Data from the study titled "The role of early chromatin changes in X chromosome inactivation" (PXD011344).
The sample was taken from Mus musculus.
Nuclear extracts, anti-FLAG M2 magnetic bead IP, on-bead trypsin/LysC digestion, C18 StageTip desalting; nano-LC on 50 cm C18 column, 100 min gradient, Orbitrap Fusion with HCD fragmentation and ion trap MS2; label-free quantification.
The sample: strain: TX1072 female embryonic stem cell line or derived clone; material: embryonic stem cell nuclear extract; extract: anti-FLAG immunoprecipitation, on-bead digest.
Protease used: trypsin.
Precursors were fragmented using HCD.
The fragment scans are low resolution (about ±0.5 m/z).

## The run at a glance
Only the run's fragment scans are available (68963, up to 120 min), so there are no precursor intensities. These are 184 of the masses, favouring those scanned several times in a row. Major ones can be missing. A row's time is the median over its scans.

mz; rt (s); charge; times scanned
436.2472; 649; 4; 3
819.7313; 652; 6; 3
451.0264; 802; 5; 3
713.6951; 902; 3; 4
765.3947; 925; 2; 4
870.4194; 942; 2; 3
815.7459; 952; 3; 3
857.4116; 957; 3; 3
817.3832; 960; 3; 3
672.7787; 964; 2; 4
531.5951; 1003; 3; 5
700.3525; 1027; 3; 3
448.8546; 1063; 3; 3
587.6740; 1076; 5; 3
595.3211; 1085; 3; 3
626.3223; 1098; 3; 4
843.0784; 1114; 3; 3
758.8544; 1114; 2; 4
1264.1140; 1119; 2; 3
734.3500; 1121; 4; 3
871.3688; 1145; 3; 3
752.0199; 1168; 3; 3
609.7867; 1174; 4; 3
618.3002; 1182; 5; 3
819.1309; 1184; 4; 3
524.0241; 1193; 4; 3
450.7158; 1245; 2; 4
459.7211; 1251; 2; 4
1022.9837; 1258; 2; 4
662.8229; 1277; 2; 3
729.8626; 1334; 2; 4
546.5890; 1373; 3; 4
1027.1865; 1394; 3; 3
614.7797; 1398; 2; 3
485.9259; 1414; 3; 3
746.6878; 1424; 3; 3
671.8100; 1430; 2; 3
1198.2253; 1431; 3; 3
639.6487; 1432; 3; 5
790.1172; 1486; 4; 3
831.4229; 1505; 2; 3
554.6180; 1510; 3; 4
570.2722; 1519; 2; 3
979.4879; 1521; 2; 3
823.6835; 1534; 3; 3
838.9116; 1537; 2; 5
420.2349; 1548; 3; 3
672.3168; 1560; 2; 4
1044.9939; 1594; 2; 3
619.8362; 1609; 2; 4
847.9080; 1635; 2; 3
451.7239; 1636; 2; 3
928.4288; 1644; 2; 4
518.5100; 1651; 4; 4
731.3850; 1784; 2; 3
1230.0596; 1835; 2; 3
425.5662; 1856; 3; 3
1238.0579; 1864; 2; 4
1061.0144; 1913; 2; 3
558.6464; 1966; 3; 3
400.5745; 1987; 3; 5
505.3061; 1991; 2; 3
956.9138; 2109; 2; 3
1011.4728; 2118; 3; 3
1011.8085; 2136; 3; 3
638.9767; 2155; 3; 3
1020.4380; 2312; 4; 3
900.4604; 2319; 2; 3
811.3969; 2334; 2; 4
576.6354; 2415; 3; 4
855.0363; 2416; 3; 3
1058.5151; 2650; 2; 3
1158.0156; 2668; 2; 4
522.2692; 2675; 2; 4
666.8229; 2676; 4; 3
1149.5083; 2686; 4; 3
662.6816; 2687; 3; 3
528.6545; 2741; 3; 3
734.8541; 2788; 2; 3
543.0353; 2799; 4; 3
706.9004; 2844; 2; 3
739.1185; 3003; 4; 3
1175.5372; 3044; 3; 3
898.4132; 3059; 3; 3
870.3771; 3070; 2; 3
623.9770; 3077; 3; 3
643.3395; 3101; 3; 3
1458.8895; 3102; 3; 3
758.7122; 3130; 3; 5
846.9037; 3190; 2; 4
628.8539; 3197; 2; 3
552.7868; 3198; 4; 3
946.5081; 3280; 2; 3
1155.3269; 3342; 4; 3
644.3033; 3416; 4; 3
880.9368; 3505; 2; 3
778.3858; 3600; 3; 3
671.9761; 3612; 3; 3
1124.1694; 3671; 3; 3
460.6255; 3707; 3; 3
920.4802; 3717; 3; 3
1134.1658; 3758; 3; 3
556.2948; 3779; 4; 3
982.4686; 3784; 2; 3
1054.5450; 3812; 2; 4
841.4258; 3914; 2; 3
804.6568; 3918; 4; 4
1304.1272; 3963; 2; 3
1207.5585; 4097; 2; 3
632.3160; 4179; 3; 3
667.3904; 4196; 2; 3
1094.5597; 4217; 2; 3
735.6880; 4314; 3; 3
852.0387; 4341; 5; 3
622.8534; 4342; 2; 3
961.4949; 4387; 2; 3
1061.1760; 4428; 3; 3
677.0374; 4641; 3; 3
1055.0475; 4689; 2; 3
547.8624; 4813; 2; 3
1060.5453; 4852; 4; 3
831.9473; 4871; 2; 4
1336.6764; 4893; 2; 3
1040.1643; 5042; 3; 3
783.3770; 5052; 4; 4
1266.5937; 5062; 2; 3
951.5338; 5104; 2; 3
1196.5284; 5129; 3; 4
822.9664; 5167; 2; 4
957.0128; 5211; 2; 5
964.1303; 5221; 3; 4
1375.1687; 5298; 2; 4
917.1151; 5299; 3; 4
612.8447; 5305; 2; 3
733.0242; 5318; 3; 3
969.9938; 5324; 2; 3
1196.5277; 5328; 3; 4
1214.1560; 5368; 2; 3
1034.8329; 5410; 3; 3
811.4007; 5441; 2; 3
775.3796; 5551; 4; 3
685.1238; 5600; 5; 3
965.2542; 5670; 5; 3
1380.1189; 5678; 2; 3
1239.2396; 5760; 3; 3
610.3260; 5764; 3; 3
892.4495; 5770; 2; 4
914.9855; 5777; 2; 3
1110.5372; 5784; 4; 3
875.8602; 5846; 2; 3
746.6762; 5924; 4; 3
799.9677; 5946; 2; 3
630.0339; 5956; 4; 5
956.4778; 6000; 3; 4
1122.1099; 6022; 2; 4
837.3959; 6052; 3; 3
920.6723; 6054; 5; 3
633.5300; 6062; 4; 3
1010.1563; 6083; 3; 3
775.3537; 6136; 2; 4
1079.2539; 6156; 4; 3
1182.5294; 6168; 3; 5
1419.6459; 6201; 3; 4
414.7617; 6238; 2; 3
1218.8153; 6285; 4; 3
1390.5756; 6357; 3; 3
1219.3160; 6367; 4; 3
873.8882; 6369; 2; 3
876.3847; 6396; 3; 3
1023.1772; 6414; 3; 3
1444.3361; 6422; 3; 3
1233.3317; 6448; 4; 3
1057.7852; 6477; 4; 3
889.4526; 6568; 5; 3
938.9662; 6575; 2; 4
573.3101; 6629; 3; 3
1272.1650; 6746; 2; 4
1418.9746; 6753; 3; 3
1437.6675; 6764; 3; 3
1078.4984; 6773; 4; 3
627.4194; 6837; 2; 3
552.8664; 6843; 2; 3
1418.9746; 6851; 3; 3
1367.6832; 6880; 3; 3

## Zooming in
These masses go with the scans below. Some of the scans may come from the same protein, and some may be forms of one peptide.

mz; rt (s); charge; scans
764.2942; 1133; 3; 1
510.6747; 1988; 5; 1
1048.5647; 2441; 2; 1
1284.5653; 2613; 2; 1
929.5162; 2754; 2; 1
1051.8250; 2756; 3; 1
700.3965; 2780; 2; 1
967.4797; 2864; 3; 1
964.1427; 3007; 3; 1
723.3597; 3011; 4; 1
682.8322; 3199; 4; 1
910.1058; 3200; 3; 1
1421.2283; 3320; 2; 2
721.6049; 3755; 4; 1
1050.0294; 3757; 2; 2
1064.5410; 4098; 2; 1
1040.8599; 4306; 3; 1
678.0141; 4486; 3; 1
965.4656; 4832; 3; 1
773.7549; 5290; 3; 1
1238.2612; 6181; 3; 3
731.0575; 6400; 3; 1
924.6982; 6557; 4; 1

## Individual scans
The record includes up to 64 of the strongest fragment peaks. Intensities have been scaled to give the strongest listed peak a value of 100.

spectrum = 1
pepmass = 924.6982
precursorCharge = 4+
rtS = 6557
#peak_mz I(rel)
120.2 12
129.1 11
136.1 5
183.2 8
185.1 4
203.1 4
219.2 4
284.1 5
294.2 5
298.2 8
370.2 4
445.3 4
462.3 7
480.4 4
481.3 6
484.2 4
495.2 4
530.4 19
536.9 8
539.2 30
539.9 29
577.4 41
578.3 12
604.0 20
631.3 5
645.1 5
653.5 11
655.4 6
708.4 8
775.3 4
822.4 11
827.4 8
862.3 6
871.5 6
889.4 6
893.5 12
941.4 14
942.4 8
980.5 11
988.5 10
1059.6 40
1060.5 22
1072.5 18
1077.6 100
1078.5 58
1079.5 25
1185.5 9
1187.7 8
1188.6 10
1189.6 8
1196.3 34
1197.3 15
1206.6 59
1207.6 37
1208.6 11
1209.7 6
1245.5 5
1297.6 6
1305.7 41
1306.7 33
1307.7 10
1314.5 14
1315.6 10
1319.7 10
Fragment assignments: 1077.6 = y9 | 1206.6 = y10 | 1078.5 = y9 13C | 1305.7 = b12 | 577.4 = y4 | 1059.6 = b10 | 1207.6 = y10 13C | 1196.3 = y21^2 | 1306.7 = b12 13C | 539.2 = y9^2 | 604.0 = b11^2 or y10^2 | 530.4 = b10^2 | 120.2 = Imm-F | 893.5 = y7 | 578.3 = y4 13C | 980.5 = y8 | 822.4 = y6 | 129.1 = y1-H2O | 653.5 = b12^2 | 988.5 = b9 | 1319.7 = y11 | 1188.6 = b11-H2O or y10-H2O | 708.4 = y5 | 655.4 = b6-H2O | 889.4 = b8 | 871.5 = b8-H2O | 294.2 = y2 | 136.1 = Imm-Y | 480.4 = y3
What it could be:
#1 KIGYNPDTVAFVPISGWNGDNMLEPSANMPWFK, probability 99%
Protein: Elongation factor 1-alpha 1 (Eef1a1, P10126)

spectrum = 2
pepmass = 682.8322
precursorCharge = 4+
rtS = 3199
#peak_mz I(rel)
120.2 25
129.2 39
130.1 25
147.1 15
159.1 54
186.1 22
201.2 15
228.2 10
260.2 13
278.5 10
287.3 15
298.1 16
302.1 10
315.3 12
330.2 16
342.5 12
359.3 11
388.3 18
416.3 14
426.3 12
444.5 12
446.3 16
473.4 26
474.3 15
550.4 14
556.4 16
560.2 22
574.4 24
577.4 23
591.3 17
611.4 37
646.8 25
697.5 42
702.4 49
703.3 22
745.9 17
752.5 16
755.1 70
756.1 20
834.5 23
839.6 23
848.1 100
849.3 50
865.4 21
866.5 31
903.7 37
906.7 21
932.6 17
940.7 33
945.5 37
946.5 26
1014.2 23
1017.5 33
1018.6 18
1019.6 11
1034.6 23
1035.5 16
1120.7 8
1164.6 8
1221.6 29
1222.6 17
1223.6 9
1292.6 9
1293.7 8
Fragment assignments: 848.1 = y14^2 | 755.1 = y13^2 | 159.1 = Imm-W | 702.4 = b6 | 697.5 = y12^2 | 129.2 = y1-H2O | 940.7 = y16^2 | 1017.5 = y8 | 1221.6 = y10 | 473.4 = b4 | 120.2 = Imm-F | 646.8 = y11^2 | 574.4 = b5 | 1014.2 = y17^2 | 1034.6 = b9 | 703.3 = b6 13C | 388.3 = y3 or a3 | 1018.6 = y8 13C | 1222.6 = y10 13C | 1035.5 = b9 13C | 556.4 = b5-H2O | 147.1 = y1 | 287.3 = a2 | 416.3 = b3 | 260.2 = y2 | 315.3 = b2 | 1292.6 = y11 | 1164.6 = y9 | 1293.7 = y11 13C
What it could be:
#1 KWTGTQFGQWDTAGFENEEQKLK, probability 99%
Protein: Lysine-rich nucleolar protein 1 (Knop1, Q9Z2Q2)

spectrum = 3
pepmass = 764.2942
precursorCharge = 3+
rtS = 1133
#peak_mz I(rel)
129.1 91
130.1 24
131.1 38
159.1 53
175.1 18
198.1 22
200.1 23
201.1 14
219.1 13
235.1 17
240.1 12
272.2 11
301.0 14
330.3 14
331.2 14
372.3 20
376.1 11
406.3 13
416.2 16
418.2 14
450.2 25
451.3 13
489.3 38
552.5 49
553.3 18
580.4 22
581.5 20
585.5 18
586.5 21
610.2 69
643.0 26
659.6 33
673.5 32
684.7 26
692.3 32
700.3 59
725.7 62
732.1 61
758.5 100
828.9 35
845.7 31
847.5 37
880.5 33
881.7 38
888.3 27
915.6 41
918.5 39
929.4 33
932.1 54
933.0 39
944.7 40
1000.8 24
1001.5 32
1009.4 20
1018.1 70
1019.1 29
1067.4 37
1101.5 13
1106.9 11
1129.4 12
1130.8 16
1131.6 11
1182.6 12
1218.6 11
Fragment assignments: 758.5 = precursor-H2O^3 | 1018.1 = y21-H3PO4^2 | 610.2 = y13^2 | 732.1 = precursor-H3PO4^3 | 932.1 = y19-H3PO4^2 | 159.1 = b2 | 552.5 = y12^2 | 918.5 = y10 | 131.1 = a2 | 489.3 = y5 | 847.5 = y9 | 1067.4 = y21^2 | 880.5 = y18-H3PO4^2 | 659.6 = y14^2 | 929.4 = y18^2 | 1001.5 = b20^2 | 845.7 = y17^2 | 888.3 = b19-H3PO4^2 | 198.1 = b3-H2O | 416.2 = b5-H2O | 331.2 = b4 | 418.2 = y4 | 219.1 = y2 | 272.2 = y3-H2O | 1218.6 = y13
What it could be:
#1 GTGDCS(ph)DEEVDGKADGADAKAAE, probability 90%
Protein: Myosin-9 (Myh9, Q8VDD5)

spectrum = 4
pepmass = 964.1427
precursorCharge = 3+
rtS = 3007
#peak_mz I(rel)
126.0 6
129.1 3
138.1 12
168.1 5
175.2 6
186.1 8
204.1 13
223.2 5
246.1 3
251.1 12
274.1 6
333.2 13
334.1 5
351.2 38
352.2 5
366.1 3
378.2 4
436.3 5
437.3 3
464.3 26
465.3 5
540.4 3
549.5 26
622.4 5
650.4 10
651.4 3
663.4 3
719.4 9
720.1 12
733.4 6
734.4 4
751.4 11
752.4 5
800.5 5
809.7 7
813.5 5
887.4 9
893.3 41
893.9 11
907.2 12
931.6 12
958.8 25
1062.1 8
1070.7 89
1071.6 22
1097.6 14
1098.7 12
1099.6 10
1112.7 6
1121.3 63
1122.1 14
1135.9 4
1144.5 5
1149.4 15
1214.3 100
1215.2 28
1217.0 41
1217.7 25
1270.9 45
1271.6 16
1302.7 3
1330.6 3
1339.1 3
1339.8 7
Fragment assignments: 1214.3 = y21^2 | 1070.7 = y19^2 | 1121.3 = y20^2 | 1270.9 = y22^2 | 893.3 = y23^3 | 351.2 = b3 | 549.5 = y9^2 | 464.3 = b4 | 1097.6 = y9 | 333.2 = b3-H2O | 907.2 = y16^2 | 931.6 = b8-H2O | 751.4 = b6 | 650.4 = b5 | 186.1 = a2 | 175.2 = y1 | 436.3 = a4 | 352.2 = b3 13C | 752.4 = b6 13C | 622.4 = a5 | 465.3 = b4 13C | 813.5 = y7 | 651.4 = b5 13C | 1339.1 = y23^2
What it could be:
#1 NVHLWTPTEGGSWNVDQRPFVGHTR, probability 99%
Protein: Glutamate-rich WD repeat-containing protein 1 (Grwd1, Q810D6)

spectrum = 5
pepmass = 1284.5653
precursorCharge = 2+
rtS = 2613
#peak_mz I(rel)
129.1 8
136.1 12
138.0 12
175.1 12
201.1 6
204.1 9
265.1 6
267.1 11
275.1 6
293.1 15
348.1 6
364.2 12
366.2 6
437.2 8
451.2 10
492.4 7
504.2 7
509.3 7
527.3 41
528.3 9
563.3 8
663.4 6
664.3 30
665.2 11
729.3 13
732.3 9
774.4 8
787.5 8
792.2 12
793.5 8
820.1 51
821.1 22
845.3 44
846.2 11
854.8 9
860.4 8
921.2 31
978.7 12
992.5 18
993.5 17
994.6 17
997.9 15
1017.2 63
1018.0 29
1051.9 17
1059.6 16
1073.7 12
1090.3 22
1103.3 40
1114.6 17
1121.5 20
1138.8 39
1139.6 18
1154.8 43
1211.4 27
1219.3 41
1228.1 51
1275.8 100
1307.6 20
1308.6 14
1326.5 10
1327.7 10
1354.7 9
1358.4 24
Fragment assignments: 1275.8 = precursor-H2O^2 | 1154.8 = b20^2 | 1219.3 = b21^2 | 527.3 = y4 | 1103.3 = y19^2 | 1138.8 = y20^2 | 664.3 = y5 | 1090.3 = b19^2 | 1121.5 = y9 | 992.5 = y8 | 1059.6 = y18^2 | 293.1 = b2 | 729.3 = b6 | 364.2 = b3 | 792.2 = y6 | 665.2 = y5 13C | 451.2 = b4 | 528.3 = y4 13C | 774.4 = y6-H2O | 860.4 = b7 | 509.3 = y4-H2O | 265.1 = a2 | 275.1 = b2-H2O
What it could be:
#1 YEASYDMSDSGKLESLQHHEEL, probability 99%
Protein: ATP-dependent 6-phosphofructokinase, platelet type (Pfkp, Q9WUA3)

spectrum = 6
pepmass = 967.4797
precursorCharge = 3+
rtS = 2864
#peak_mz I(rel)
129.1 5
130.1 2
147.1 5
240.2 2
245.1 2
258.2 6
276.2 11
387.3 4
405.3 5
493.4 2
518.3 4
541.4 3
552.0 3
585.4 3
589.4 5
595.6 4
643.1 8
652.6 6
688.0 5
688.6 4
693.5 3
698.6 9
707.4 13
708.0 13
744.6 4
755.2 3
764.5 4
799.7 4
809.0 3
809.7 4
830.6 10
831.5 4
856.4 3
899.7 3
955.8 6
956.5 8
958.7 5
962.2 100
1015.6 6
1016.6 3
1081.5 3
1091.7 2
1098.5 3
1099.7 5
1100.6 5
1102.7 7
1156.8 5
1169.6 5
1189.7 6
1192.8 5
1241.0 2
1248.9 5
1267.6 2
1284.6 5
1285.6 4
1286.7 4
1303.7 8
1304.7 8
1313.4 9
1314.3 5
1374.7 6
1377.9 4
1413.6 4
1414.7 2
Fragment assignments: 707.4 = b12^2 | 276.2 = y2 | 830.6 = y8 | 1313.4 = b25^2 | 698.6 = b12-H2O^2 | 643.1 = b11^2 | 1303.7 = y13 | 1102.7 = y11 | 652.6 = y13^2 | 258.2 = y2-H2O | 1374.7 = y14 | 1189.7 = y12 | 1015.6 = y10 | 405.3 = y3 | 1284.6 = b11 | 147.1 = y1 | 1248.9 = b24^2 | 1156.8 = b22^2 | 688.0 = y14^2 | 1169.6 = b10 | 589.4 = y5 | 129.1 = y1-H2O | 518.3 = y4 | 744.6 = y15^2 | 831.5 = y8 13C | 1413.6 = b12 | 1285.6 = b11 13C | 1098.5 = b9 | 552.0 = y11^2 | 1016.6 = y10 13C | 1081.5 = b9-NH3 | 809.0 = y16^2 | 1414.7 = b12 13C | 1267.6 = b11-NH3
What it could be:
#1 QAQQERDELADEIANSSGKGALALEEK, probability 98%
Protein: Myosin-9 (Myh9, Q8VDD5)

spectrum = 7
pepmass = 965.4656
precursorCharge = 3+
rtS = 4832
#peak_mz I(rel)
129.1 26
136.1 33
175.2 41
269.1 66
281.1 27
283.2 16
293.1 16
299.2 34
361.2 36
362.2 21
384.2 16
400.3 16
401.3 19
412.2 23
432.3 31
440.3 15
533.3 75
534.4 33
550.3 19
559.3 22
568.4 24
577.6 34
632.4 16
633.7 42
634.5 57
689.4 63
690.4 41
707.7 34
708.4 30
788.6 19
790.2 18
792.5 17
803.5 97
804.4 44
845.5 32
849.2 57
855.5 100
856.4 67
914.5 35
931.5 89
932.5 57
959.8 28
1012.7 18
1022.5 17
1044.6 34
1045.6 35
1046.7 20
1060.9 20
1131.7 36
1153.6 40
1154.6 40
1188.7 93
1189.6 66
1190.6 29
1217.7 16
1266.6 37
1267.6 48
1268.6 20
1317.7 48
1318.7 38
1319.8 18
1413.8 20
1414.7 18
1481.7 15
Fragment assignments: 855.5 = b8 | 533.3 = y5 | 856.4 = b8 13C | 269.1 = b2 | 1189.6 = y12 | 689.4 = y7 | 932.5 = y9 | 1267.6 = b24^2 | 804.4 = y8 | 175.2 = y1 | 1153.6 = b11 | 1266.6 = b12 | 361.2 = y3 | 1045.6 = y10 | 707.7 = b13^2 | 577.6 = b11^2 | 136.1 = Imm-Y | 534.4 = y5 13C | 432.3 = y4 | 708.4 = b7 | 1190.6 = y12 13C | 959.8 = precursor-H2O^3 | 568.4 = b11-H2O^2 | 1046.7 = y10 13C | 1413.8 = b13 | 550.3 = b5 | 1414.7 = b13 13C | 632.4 = y6 | 1481.7 = y14
What it could be:
#1 MHPALSAFPSNIFYEGSLQN(deam)GVTAADR, probability 70%
#2 MHPALSAFPSN(deam)IFYEGSLQNGVTAADR, probability 15%
#3 MHPALSAFPSNIFYEGSLQ(deam)NGVTAADR, probability 10%
Protein: Regulator of nonsense transcripts 1 (Upf1, Q9EPU0)

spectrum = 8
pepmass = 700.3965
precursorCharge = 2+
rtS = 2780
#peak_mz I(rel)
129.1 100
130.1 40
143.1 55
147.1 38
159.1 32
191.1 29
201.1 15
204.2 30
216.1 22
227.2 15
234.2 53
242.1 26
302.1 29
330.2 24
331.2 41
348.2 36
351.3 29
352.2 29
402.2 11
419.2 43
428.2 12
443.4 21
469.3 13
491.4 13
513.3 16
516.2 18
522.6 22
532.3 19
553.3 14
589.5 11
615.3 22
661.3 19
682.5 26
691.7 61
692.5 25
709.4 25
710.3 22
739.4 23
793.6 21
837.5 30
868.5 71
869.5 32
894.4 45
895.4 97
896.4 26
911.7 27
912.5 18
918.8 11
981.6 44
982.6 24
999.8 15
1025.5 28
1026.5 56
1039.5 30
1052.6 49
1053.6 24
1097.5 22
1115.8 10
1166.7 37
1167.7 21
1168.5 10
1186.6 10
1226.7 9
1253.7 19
Fragment assignments: 129.1 = y1-H2O | 868.5 = b8 | 691.7 = precursor-H2O^2 | 143.1 = a2 | 234.2 = y2 | 1052.6 = b10 | 981.6 = b9 | 419.2 = y4 | 331.2 = y6^2 | 147.1 = y1 | 1166.7 = b11 | 348.2 = y3 | 869.5 = b8 13C | 242.1 = b3 | 982.6 = b9 13C | 1053.6 = b10 13C | 330.2 = y3-H2O | 739.4 = b7 | 216.1 = y2-H2O | 615.3 = y11^2 | 1167.7 = b11 13C | 661.3 = y6 | 1253.7 = b12 | 532.3 = y5 | 513.3 = b5 | 491.4 = b9^2 | 402.2 = y4-NH3
What it could be:
#1 AVADRLLEIANSK, probability 99%
Protein: Ribosomal RNA processing protein 1 homolog B (Rrp1b, Q91YK2)

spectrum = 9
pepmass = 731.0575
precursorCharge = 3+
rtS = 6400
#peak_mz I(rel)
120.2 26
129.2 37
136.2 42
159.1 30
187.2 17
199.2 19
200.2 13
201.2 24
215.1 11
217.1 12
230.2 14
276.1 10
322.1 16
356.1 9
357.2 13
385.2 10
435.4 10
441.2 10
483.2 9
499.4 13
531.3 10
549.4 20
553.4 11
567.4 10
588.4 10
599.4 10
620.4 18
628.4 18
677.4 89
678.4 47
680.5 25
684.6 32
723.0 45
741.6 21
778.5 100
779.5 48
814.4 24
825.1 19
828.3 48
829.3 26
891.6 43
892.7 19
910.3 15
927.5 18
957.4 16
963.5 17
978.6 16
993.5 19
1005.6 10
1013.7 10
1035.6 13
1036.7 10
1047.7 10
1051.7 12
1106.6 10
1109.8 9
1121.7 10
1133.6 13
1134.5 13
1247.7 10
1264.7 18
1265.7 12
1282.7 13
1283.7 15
Fragment assignments: 778.5 = y7 | 677.4 = y6 | 779.5 = y7 13C | 678.4 = y6 13C | 891.6 = y8 | 120.2 = Imm-F | 680.5 = y14-H2O^2 | 814.4 = b8 | 549.4 = y4 | 892.7 = y8 13C | 1264.7 = y13 | 927.5 = b9 | 620.4 = y5 | 322.1 = y2 | 978.6 = y9 | 499.4 = b5 | 1133.6 = y11-NH3 | 1282.7 = b14-H2O | 1035.6 = y10 | 1265.7 = y13 13C | 435.4 = y3 | 1247.7 = y13-NH3 | 1036.7 = y10 13C | 385.2 = b4 | 531.3 = y4-H2O
What it could be:
#1 LGITNLCVIGGDGSLTGANLFR, probability 99%
Protein: ATP-dependent 6-phosphofructokinase, platelet type (Pfkp, Q9WUA3)

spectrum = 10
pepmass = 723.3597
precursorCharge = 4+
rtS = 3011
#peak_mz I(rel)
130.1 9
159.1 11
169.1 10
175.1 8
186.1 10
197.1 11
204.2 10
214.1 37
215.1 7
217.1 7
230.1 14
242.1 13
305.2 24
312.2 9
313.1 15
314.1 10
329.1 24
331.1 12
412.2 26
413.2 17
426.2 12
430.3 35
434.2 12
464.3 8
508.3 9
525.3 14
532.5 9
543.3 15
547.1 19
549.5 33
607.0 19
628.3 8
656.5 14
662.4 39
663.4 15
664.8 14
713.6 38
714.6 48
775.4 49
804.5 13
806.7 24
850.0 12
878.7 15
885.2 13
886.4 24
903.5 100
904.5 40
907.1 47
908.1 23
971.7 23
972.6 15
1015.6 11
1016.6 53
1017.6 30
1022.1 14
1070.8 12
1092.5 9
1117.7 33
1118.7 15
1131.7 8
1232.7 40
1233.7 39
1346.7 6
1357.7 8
Same neutral mass as scan 4, in a different charge state and at about the same time. Recurring here: scan 4's b4, y1, y9^2, y16^2 and y19^2.
Fragment assignments: 907.1 = y16^2 | 713.6 = y12^2 | 214.1 = b2 | 549.5 = y9^2 | 1117.7 = b10-H2O | 806.7 = y13^2 | 971.7 = y17^2 | 607.0 = y10^2 | 1118.7 = b10-H2O 13C | 878.7 = y15^2 | 656.5 = y11^2 | 1022.1 = y18^2 | 850.0 = y14^2 | 1070.8 = y19^2 | 197.1 = b2-NH3 | 159.1 = Imm-W | 186.1 = a2 | 464.3 = b4 | 175.1 = y1
What it could be:
#1 NVHLWTPTEGGSWNVDQRPFVGHTR, probability 98%
Protein: Glutamate-rich WD repeat-containing protein 1 (Grwd1, Q810D6)

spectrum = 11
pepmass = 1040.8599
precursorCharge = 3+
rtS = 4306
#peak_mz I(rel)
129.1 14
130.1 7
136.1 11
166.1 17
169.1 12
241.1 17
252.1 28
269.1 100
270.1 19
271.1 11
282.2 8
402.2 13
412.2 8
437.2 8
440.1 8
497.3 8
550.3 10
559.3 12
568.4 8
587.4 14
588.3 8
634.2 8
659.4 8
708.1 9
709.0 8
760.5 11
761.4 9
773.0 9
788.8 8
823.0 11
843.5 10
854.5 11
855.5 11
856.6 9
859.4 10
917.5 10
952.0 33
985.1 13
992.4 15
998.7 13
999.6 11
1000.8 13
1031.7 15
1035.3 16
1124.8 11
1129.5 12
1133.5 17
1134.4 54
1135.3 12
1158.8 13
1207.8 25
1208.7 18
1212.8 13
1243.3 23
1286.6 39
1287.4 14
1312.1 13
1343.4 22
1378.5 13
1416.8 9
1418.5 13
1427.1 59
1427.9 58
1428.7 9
Fragment assignments: 269.1 = b2 | 1427.1 = y27^2 | 1286.6 = y24^2 | 952.0 = y27^3 | 1133.5 = y21^2 | 241.1 = a2 | 992.4 = b28^3 | 129.1 = y1-H2O | 1378.5 = y26^2 | 1158.8 = y11 | 402.2 = y3 | 855.5 = b8 | 136.1 = Imm-Y | 854.5 = y16^2 | 760.5 = y7 | 1124.8 = y21-H2O^2 | 859.4 = y8 | 550.3 = b5 | 773.0 = y15^2 | 659.4 = y6 | 437.2 = b4 | 788.8 = b14^2 | 634.2 = b12^2
What it could be:
#1 MHPALSAFPSNIFYEGSLQNGVTAADRVK, probability 99%
Protein: Regulator of nonsense transcripts 1 (Upf1, Q9EPU0)

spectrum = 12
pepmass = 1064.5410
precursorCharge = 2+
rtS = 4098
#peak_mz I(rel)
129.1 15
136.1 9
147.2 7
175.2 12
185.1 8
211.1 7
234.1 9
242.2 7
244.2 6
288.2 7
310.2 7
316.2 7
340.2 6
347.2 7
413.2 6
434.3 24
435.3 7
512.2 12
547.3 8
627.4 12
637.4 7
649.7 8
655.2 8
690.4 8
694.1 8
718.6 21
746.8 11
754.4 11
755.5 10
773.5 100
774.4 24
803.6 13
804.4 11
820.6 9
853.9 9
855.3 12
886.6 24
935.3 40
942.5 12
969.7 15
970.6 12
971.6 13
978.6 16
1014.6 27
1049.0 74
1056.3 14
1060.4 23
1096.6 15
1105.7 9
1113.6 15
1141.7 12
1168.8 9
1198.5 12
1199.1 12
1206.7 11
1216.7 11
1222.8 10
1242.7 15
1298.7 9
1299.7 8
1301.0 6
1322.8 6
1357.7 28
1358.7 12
Fragment assignments: 773.5 = y7 | 935.3 = y17^2 | 1357.7 = y12 | 1014.6 = y9 | 434.3 = y4 | 886.6 = y8 | 774.4 = y7 13C | 978.6 = y18^2 | 1113.6 = y10 | 1242.7 = y11 or b12 | 969.7 = y18-H2O^2 | 129.1 = y1-H2O | 1096.6 = b11-H2O | 1358.7 = y12 13C | 754.4 = b8-NH3 | 234.1 = y2 | 547.3 = y5 | 655.2 = b7-NH3 | 435.3 = y4 13C | 147.2 = y1 | 242.2 = b3-H2O | 347.2 = y3 | 340.2 = b4-NH3
What it could be:
#1 ATSPSNNVDEVQIPEISLSK, probability 99%
Protein: Lysine-rich nucleolar protein 1 (Knop1, Q9Z2Q2)

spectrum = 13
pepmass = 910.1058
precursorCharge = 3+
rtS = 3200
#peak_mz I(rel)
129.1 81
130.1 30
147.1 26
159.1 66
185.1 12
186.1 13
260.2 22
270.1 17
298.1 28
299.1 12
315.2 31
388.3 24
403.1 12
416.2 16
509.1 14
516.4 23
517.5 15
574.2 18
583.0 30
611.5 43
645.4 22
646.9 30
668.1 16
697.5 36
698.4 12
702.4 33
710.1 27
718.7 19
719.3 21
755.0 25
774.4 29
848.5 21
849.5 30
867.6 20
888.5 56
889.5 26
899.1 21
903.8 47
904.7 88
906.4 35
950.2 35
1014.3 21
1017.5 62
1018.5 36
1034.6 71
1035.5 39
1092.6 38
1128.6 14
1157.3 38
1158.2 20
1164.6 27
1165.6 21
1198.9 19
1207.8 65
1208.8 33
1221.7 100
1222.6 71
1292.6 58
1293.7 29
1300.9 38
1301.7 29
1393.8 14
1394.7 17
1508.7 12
Same neutral mass as scan 2, in a different charge state and at about the same time. Shared peaks include that scan's y8, y9, y10, y11, y11^2, y12^2, y13^2 and y17^2.
Fragment assignments: 1221.7 = y10 | 129.1 = y1-H2O | 1034.6 = b9 | 1222.6 = y10 13C | 159.1 = Imm-W | 1207.8 = y21^2 | 1017.5 = y8 | 1292.6 = y11 | 888.5 = y7 | 611.5 = y10^2 | 1035.5 = b9 13C | 1157.3 = y20^2 | 1300.9 = y22^2 | 1018.5 = y8 13C | 697.5 = y12^2 | 906.4 = b8 | 702.4 = b6 | 315.2 = b2 | 849.5 = b7 | 646.9 = y11^2 | 583.0 = y9^2 | 1293.7 = y11 13C | 774.4 = y6 | 298.1 = b2-NH3 | 710.1 = b12-H2O^2 | 1164.6 = y9 | 147.1 = y1 | 889.5 = y7 13C | 755.0 = y13^2 | 388.3 = y3 | 516.4 = y4 | 645.4 = y5 | 260.2 = y2 | 1014.3 = y17^2 | 1165.6 = y9 13C | 867.6 = y22^3 | 574.2 = b5 | 416.2 = b3 | 1128.6 = y19^2 | 1393.8 = y12 | 1508.7 = y13
What it could be:
#1 KWTGTQFGQWDTAGFENEEQKLK, probability 99%
Protein: Lysine-rich nucleolar protein 1 (Knop1, Q9Z2Q2)

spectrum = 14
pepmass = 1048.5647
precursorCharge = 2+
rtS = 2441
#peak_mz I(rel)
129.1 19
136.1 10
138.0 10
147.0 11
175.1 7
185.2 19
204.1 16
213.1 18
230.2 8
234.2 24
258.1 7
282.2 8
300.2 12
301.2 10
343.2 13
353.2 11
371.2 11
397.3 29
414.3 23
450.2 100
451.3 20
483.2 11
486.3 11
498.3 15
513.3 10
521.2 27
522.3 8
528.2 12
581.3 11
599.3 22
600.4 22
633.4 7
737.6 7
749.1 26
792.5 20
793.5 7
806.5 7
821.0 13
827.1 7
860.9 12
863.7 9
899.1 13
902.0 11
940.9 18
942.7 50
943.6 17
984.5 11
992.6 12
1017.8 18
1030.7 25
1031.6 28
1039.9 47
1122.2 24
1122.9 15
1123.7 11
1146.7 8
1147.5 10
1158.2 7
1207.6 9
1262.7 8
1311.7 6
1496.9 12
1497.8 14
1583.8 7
Fragment assignments: 942.7 = y18^2 | 1039.9 = precursor-H2O^2 | 397.3 = y3 | 749.1 = y13^2 | 234.2 = y2 | 414.3 = a5 | 600.4 = b7 | 599.3 = y5 | 792.5 = y14^2 | 185.2 = a2 | 129.1 = y1-H2O | 213.1 = b2 | 498.3 = y4 | 1497.8 = b15 | 899.1 = y17^2 | 343.2 = a4 | 992.6 = b11-H2O | 1496.9 = y13 | 300.2 = b3 | 353.2 = b4-H2O | 147.0 = y1 | 581.3 = y5-H2O | 371.2 = b4 | 136.1 = Imm-Y | 513.3 = b6 | 863.7 = y16^2 | 282.2 = b3-H2O | 1583.8 = y14
What it could be:
#1 LVSAAASPSLIRETTTTYSK, probability 99%
Protein: Lamina-associated polypeptide 2, isoforms alpha/zeta (Tmpo, Q61033)

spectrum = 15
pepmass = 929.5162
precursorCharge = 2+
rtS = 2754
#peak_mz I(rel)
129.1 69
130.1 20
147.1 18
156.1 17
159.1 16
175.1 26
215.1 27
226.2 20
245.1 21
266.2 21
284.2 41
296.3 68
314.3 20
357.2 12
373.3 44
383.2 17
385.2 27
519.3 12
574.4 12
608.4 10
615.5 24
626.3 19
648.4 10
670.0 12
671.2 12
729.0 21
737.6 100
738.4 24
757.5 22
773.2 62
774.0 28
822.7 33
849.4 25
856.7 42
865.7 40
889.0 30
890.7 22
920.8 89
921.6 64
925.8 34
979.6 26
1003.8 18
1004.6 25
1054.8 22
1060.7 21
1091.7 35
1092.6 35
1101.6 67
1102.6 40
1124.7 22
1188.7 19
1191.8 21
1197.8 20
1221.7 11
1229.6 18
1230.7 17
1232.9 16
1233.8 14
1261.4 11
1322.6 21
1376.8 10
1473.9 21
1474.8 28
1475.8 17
Fragment assignments: 737.6 = y14^2 | 920.8 = precursor-H2O^2 | 129.1 = y1-H2O | 296.3 = b3-H2O | 1101.6 = y11 | 773.2 = y15^2 or y7 | 856.7 = b17^2 | 284.2 = y2 | 1102.6 = y11 13C | 822.7 = y16^2 | 215.1 = b2 | 385.2 = b4 | 615.5 = y12^2 | 757.5 = b7 | 1473.9 = y14 | 266.2 = y2-H2O | 314.3 = b3 | 626.3 = y6 | 1229.6 = y12 | 147.1 = y1 | 383.2 = y3 | 1475.8 = b15 | 1230.7 = y12 13C | 357.2 = a4 | 1376.8 = y13
What it could be:
#1 LTVAPFKGGTLFGGEVHK, probability 99%
Protein: Lamina-associated polypeptide 2, isoforms alpha/zeta (Tmpo, Q61033)

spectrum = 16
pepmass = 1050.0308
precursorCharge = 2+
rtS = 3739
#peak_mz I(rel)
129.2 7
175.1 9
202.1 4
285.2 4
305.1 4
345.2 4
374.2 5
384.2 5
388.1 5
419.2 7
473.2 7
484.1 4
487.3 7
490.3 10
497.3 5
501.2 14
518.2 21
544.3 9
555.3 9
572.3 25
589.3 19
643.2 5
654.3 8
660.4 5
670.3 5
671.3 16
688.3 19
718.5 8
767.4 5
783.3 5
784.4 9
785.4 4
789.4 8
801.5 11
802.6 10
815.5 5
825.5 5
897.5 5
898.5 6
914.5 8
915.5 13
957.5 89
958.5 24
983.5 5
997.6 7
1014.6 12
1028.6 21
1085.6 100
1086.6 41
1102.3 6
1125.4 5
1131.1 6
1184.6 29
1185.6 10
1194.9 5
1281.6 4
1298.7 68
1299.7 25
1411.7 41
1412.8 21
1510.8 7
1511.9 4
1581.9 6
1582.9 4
Fragment assignments: 1085.6 = y12 | 957.5 = y10 | 1298.7 = y14 | 1086.6 = y12 13C | 1411.7 = y15 | 1184.6 = y13 | 572.3 = b6-NH3 | 1299.7 = y14 13C | 958.5 = y10 13C | 518.2 = b5 | 1412.8 = y15 13C | 1028.6 = y11 | 688.3 = b7 | 589.3 = b6 | 671.3 = b7-NH3 | 501.2 = b5-NH3 | 915.5 = b9 | 1014.6 = b10 | 801.5 = b8 | 1185.6 = y13 13C | 490.3 = a5 | 175.1 = y1 | 784.4 = b8-NH3 | 789.4 = y8 | 718.5 = y7 | 997.6 = b10-NH3 | 419.2 = b4 | 1510.8 = y16 | 898.5 = b9-NH3 | 1581.9 = y17 | 660.4 = a7 | 670.3 = b7-H2O | 897.5 = b9-H2O | 783.3 = b8-H2O | 785.4 = b8-NH3 13C | 1281.6 = y14-NH3 | 345.2 = y3 | 305.1 = b3 | 1511.9 = y16 13C | 1582.9 = y17 13C | 202.1 = b2
What it could be:
#1 SNCNVAVINVGAPAAGMNAAVR, probability 99%
Protein: ATP-dependent 6-phosphofructokinase, platelet type (Pfkp, Q9WUA3)

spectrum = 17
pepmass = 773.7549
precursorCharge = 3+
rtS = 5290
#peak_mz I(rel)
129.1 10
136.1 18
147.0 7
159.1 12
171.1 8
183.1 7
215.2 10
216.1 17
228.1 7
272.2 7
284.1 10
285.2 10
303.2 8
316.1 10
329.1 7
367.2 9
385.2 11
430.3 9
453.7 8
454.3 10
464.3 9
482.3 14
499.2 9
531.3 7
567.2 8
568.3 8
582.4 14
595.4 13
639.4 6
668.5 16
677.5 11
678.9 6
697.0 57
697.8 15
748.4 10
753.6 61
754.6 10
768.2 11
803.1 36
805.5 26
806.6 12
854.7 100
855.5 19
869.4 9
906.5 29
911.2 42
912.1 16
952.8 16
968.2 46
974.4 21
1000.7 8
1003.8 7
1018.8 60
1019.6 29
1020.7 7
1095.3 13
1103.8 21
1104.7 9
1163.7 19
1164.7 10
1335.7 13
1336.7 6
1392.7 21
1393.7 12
Against scan 9, this peptide measures about 128.09 Da heavier. Shared peaks include that scan's b4 and b5. Moved by the same mass: that scan's y4 to 677.5 (y5 here), y5 to 748.4 (y6 here), y6 to 805.5 (y7 here), y7 to 906.5 (y8 here), y8 to 1019.6 (y9 here).
Fragment assignments: 854.7 = y17^2 | 753.6 = y15^2 | 1018.8 = y20^2 | 697.0 = y14^2 | 968.2 = y19^2 | 911.2 = y18^2 | 803.1 = y16^2 | 1019.6 = y9 | 906.5 = y8 | 805.5 = y7 | 1392.7 = y14 | 1103.8 = y22^2 | 1163.7 = y11 | 668.5 = y13^2 | 582.4 = y11^2 | 482.3 = b5-NH3 | 595.4 = b6-NH3 | 1335.7 = y13 | 806.6 = y7 13C | 1393.7 = y14 13C | 385.2 = b4 | 677.5 = y5 | 748.4 = y6 | 1164.7 = y11 13C | 285.2 = y2-H2O | 284.1 = b3 | 129.1 = y1-H2O | 499.2 = b5 | 367.2 = b4-H2O | 171.1 = b2 | 453.7 = y8^2 | 303.2 = y2 | 1020.7 = y9 13C | 147.0 = y1 | 1336.7 = y13 13C
What it could be:
#1 LGITNLCVIGGDGSLTGANLFRK, probability 99%
Protein: ATP-dependent 6-phosphofructokinase, platelet type (Pfkp, Q9WUA3)

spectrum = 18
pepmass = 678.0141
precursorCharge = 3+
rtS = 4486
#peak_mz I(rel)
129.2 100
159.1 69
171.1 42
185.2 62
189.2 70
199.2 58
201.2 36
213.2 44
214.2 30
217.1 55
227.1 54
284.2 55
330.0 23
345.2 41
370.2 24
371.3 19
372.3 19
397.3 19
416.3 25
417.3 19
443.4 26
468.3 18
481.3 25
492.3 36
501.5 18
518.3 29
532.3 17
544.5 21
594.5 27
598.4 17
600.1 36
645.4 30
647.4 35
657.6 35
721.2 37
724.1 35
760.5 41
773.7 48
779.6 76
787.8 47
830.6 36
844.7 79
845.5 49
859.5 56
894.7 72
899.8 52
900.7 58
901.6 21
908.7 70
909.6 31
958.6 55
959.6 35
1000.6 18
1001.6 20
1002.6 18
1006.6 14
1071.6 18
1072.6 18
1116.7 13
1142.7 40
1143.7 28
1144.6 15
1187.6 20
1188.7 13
Fragment assignments: 129.2 = y1-H2O | 844.7 = y14^2 | 908.7 = y15^2 | 189.2 = a2 | 217.1 = b2 | 787.8 = y13^2 | 760.5 = y6 | 345.2 = b3 | 724.1 = y12^2 | 647.4 = y5 | 518.3 = y4 | 594.5 = y10^2 | 1187.6 = y10 | 1001.6 = y8 | 501.5 = y8^2 | 1188.7 = y10 13C | 1116.7 = y9
What it could be:
#1 SEQIQQMADKILELEEK, probability 99%
Protein: Citron Rho-interacting kinase (Cit, P49025)

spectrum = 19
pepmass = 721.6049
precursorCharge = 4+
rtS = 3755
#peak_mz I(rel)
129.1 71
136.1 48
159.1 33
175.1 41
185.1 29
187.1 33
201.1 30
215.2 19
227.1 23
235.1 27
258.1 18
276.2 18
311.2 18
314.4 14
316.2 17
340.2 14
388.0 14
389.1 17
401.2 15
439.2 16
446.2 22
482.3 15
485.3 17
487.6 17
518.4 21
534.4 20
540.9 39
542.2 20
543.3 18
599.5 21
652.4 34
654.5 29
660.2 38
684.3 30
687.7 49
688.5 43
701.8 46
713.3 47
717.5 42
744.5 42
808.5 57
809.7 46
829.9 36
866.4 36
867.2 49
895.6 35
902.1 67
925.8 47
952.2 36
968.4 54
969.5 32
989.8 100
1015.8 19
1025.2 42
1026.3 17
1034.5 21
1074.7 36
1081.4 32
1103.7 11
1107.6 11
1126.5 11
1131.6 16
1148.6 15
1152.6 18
Against scan 6, this peptide measures about 17.03 Da lighter. Recurring here: scan 6's y2, y4, y10, y13^2, y14^2 and y15^2. Moved by the same mass: that scan's b9 to 1081.4, b10 to 1152.6.
Fragment assignments: 129.1 = y1-H2O | 902.1 = y18^2 | 968.4 = b8 | 687.7 = y14^2 | 717.5 = precursor-H2O^4 | 744.5 = y15^2 | 866.4 = y17^2 | 652.4 = y13^2 | 969.5 = b8 13C | 1081.4 = b9 | 684.3 = y6-H2O | 518.4 = y4 | 1015.8 = y10 | 311.2 = b3 | 258.1 = y2-H2O | 276.2 = y2 | 1152.6 = b10 | 439.2 = b4
What it could be:
#1 (pyro)-QAQQERDELADEIANSSGKGALALEEK, probability 90%
Protein: Myosin-9 (Myh9, Q8VDD5)

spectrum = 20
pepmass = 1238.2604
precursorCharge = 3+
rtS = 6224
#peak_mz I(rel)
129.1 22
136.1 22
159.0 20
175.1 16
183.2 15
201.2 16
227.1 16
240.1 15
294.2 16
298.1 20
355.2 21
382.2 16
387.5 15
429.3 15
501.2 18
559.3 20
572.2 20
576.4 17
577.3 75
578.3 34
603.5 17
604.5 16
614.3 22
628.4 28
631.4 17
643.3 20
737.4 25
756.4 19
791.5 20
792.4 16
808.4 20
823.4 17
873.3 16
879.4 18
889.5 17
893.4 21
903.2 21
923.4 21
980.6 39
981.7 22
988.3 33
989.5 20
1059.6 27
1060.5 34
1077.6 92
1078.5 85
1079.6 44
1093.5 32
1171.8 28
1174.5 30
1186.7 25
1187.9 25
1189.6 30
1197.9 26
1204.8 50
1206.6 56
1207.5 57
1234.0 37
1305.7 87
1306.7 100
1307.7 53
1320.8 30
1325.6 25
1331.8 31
Relative to scan 1, the neutral mass is about 17.00 Da heavier. Recurring here: that scan's b8, b10, b12, y2 and y4. Shifted by that mass, divided by the ion's charge: scan 1's y21^2 to 1204.8.
Fragment assignments: 1305.7 = b12 | 1078.5 = y9 | 577.3 = y4 | 1207.5 = y10 | 1206.6 = b11 | 1204.8 = y21^2 | 1079.6 = y9 13C | 980.6 = b18^2 | 1060.5 = y9-H2O | 578.3 = y4 13C | 1189.6 = b11-NH3 or y10-H2O | 1059.6 = b10 | 136.1 = Imm-Y | 129.1 = y1-H2O | 923.4 = b17^2 | 791.5 = y13^2 | 159.0 = Imm-W | 559.3 = b5-NH3 or y4-H2O | 889.5 = b8 | 576.4 = b5 | 823.4 = y6 | 294.2 = y2
What it could be:
#1 KIGYNPDTVAFVPISGWNGDNM(ox)LEPSAN(deam)MPWFK, probability 70%
Protein: Elongation factor 1-alpha 1 (Eef1a1, P10126), if the peptide is right

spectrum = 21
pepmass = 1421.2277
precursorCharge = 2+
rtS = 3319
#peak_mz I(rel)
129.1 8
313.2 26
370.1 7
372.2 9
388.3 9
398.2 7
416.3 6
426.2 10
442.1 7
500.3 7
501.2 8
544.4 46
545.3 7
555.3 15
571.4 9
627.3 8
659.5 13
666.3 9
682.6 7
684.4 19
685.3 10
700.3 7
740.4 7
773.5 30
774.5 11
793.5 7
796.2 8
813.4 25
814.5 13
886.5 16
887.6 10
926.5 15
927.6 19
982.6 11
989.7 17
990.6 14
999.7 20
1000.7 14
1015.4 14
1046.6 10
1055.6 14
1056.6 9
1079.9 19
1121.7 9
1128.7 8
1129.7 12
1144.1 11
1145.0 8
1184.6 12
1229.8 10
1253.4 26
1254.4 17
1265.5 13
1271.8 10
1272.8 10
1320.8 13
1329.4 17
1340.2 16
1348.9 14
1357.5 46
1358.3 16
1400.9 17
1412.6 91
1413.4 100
Fragment assignments: 1412.6 = precursor-H2O^2 | 544.4 = y4 | 773.5 = y6 | 313.2 = b3 | 813.4 = b7 | 999.7 = y8 | 684.4 = b6 | 1329.4 = y22^2 | 1400.9 = y12 | 886.5 = y7 | 555.3 = b5 | 926.5 = b8 | 1055.6 = b9 | 1000.7 = y8 13C | 659.5 = y5 | 814.5 = b7 13C | 1184.6 = b10 | 1144.1 = y19^2 | 982.6 = y8-NH3 | 774.5 = y6 13C | 1229.8 = y10 | 426.2 = b4 | 887.6 = y7 13C | 685.3 = b6 13C | 388.3 = y3 | 1056.6 = b9 13C | 129.1 = y1-H2O | 1128.7 = y9 | 398.2 = a4 | 545.3 = y4 13C
What it could be:
#1 IAQLEEELEEEQGNTELINDRLKK, probability 99%
Protein: Myosin-9 (Myh9, Q8VDD5)

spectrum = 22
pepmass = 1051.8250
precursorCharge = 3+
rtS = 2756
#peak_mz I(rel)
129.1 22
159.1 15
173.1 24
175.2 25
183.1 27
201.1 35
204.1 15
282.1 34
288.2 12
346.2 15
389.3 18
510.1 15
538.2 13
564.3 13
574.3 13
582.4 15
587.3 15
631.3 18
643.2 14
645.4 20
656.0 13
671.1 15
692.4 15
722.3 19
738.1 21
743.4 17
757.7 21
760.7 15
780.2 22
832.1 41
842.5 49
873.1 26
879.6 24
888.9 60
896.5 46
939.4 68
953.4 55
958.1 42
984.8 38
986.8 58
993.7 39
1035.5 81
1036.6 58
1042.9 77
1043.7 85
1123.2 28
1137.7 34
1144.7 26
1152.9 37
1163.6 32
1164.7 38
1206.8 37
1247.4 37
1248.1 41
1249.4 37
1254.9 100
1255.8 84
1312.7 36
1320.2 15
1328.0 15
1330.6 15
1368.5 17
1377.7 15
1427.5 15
Fragment assignments: 1254.9 = y22^2 | 1035.5 = y9 | 939.4 = b17^2 | 1036.6 = y9 13C | 1206.8 = y21^2 | 1312.7 = y23^2 | 201.1 = b2 | 282.1 = b3-H2O | 1163.6 = y10 | 183.1 = b2-H2O | 873.1 = b16-H2O^2 | 175.2 = y1 | 879.6 = b8 | 173.1 = a2 | 645.4 = b6 | 631.3 = y5 | 389.3 = y3 | 743.4 = y6-NH3 | 582.4 = y10^2 or b16-H2O^3 | 1427.5 = y25^2 | 288.2 = y2
What it could be:
#1 VTVTEDPHIDSHDNDSDIQSSTEELTLR, probability 99%
Protein: Microtubule-associated tumor suppressor 1 homolog (Mtus1, Q5HZI1)

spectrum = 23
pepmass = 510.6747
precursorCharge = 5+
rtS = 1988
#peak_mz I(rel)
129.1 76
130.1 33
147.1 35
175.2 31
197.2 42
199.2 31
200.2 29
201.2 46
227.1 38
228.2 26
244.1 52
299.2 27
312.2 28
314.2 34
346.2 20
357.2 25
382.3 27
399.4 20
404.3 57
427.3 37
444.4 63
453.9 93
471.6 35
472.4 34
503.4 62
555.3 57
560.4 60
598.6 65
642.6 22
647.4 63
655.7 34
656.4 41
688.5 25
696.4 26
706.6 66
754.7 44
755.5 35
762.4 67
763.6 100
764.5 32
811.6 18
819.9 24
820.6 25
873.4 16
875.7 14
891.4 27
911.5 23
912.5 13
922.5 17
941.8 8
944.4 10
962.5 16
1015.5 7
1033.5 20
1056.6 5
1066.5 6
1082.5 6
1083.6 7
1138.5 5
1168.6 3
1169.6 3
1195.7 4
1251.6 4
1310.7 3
Fragment assignments: 763.6 = y13^2 | 129.1 = y1-H2O | 706.6 = y12^2 | 598.6 = y10^2 | 555.3 = b5 | 427.3 = b4 | 147.1 = y1 | 471.6 = y12^3 | 655.7 = y11^2 | 314.2 = b3 | 819.9 = y14^2 | 911.5 = b8 | 346.2 = y3 | 399.4 = a4 | 941.8 = y16^2 | 1082.5 = y9 | 1138.5 = b10 | 1195.7 = y10 | 1310.7 = y11
What it could be:
#1 KANLQIDQINTDLNLERSHAQK, probability 99%
Protein: Myosin-9 (Myh9, Q8VDD5)

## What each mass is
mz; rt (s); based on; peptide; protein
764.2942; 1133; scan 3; GTGDCS(ph)DEEVDGKADGADAKAAE; Myh9
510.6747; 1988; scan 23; KANLQIDQINTDLNLERSHAQK; Myh9
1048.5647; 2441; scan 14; LVSAAASPSLIRETTTTYSK; Tmpo
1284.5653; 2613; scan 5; YEASYDMSDSGKLESLQHHEEL; Pfkp
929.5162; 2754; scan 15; LTVAPFKGGTLFGGEVHK; Tmpo
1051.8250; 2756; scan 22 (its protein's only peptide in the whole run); VTVTEDPHIDSHDNDSDIQSSTEELTLR; Mtus1 (rests on one peptide)
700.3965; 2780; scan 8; AVADRLLEIANSK; Rrp1b
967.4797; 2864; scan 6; QAQQERDELADEIANSSGKGALALEEK; Myh9
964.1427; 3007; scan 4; NVHLWTPTEGGSWNVDQRPFVGHTR; Grwd1
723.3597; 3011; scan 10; NVHLWTPTEGGSWNVDQRPFVGHTR; Grwd1
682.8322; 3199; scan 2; KWTGTQFGQWDTAGFENEEQKLK; Knop1
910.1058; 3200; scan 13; KWTGTQFGQWDTAGFENEEQKLK; Knop1
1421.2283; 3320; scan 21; IAQLEEELEEEQGNTELINDRLKK; Myh9
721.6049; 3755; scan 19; (pyro)-QAQQERDELADEIANSSGKGALALEEK; Myh9
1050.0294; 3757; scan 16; SNCNVAVINVGAPAAGMNAAVR; Pfkp
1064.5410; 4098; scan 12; ATSPSNNVDEVQIPEISLSK; Knop1
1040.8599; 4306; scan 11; MHPALSAFPSNIFYEGSLQNGVTAADRVK; Upf1
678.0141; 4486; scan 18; SEQIQQMADKILELEEK; Cit
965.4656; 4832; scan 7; MHPALSAFPSNIFYEGSLQN(deam)GVTAADR (site uncertain); Upf1
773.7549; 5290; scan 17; LGITNLCVIGGDGSLTGANLFRK; Pfkp
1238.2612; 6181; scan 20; KIGYNPDTVAFVPISGWNGDNM(ox)LEPSAN(deam)MPWFK (uncertain); Eef1a1, if the peptide is right
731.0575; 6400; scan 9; LGITNLCVIGGDGSLTGANLFR; Pfkp
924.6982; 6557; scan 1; KIGYNPDTVAFVPISGWNGDNMLEPSANMPWFK; Eef1a1

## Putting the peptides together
- Scans 2, 12 and 13: 2 peptides of Lysine-rich nucleolar protein 1 (Knop1, Q9Z2Q2). These scans cover residues 55-74 and 373-395 of its 478 residues.
- Scans 3, 6, 19, 21 and 23: 4 peptides of Myosin-9 (Myh9, Q8VDD5). These scans cover residues 1698-1724, 1731-1775 and 1938-1960 of its 1960 residues.
- Scans 5, 9, 16 and 17: 4 peptides of ATP-dependent 6-phosphofructokinase, platelet type (Pfkp, Q9WUA3). These scans cover residues 116-138, 408-429 and 763-784 of its 784 residues.
- Scans 7 and 11: 2 peptides of Regulator of nonsense transcripts 1 (Upf1, Q9EPU0). These scans cover residues 710-738 of its 1124 residues.
- Scans 14 and 15: 2 peptides of Lamina-associated polypeptide 2, isoforms alpha/zeta (Tmpo, Q61033). These scans cover residues 302-321 and 667-684 of its 693 residues.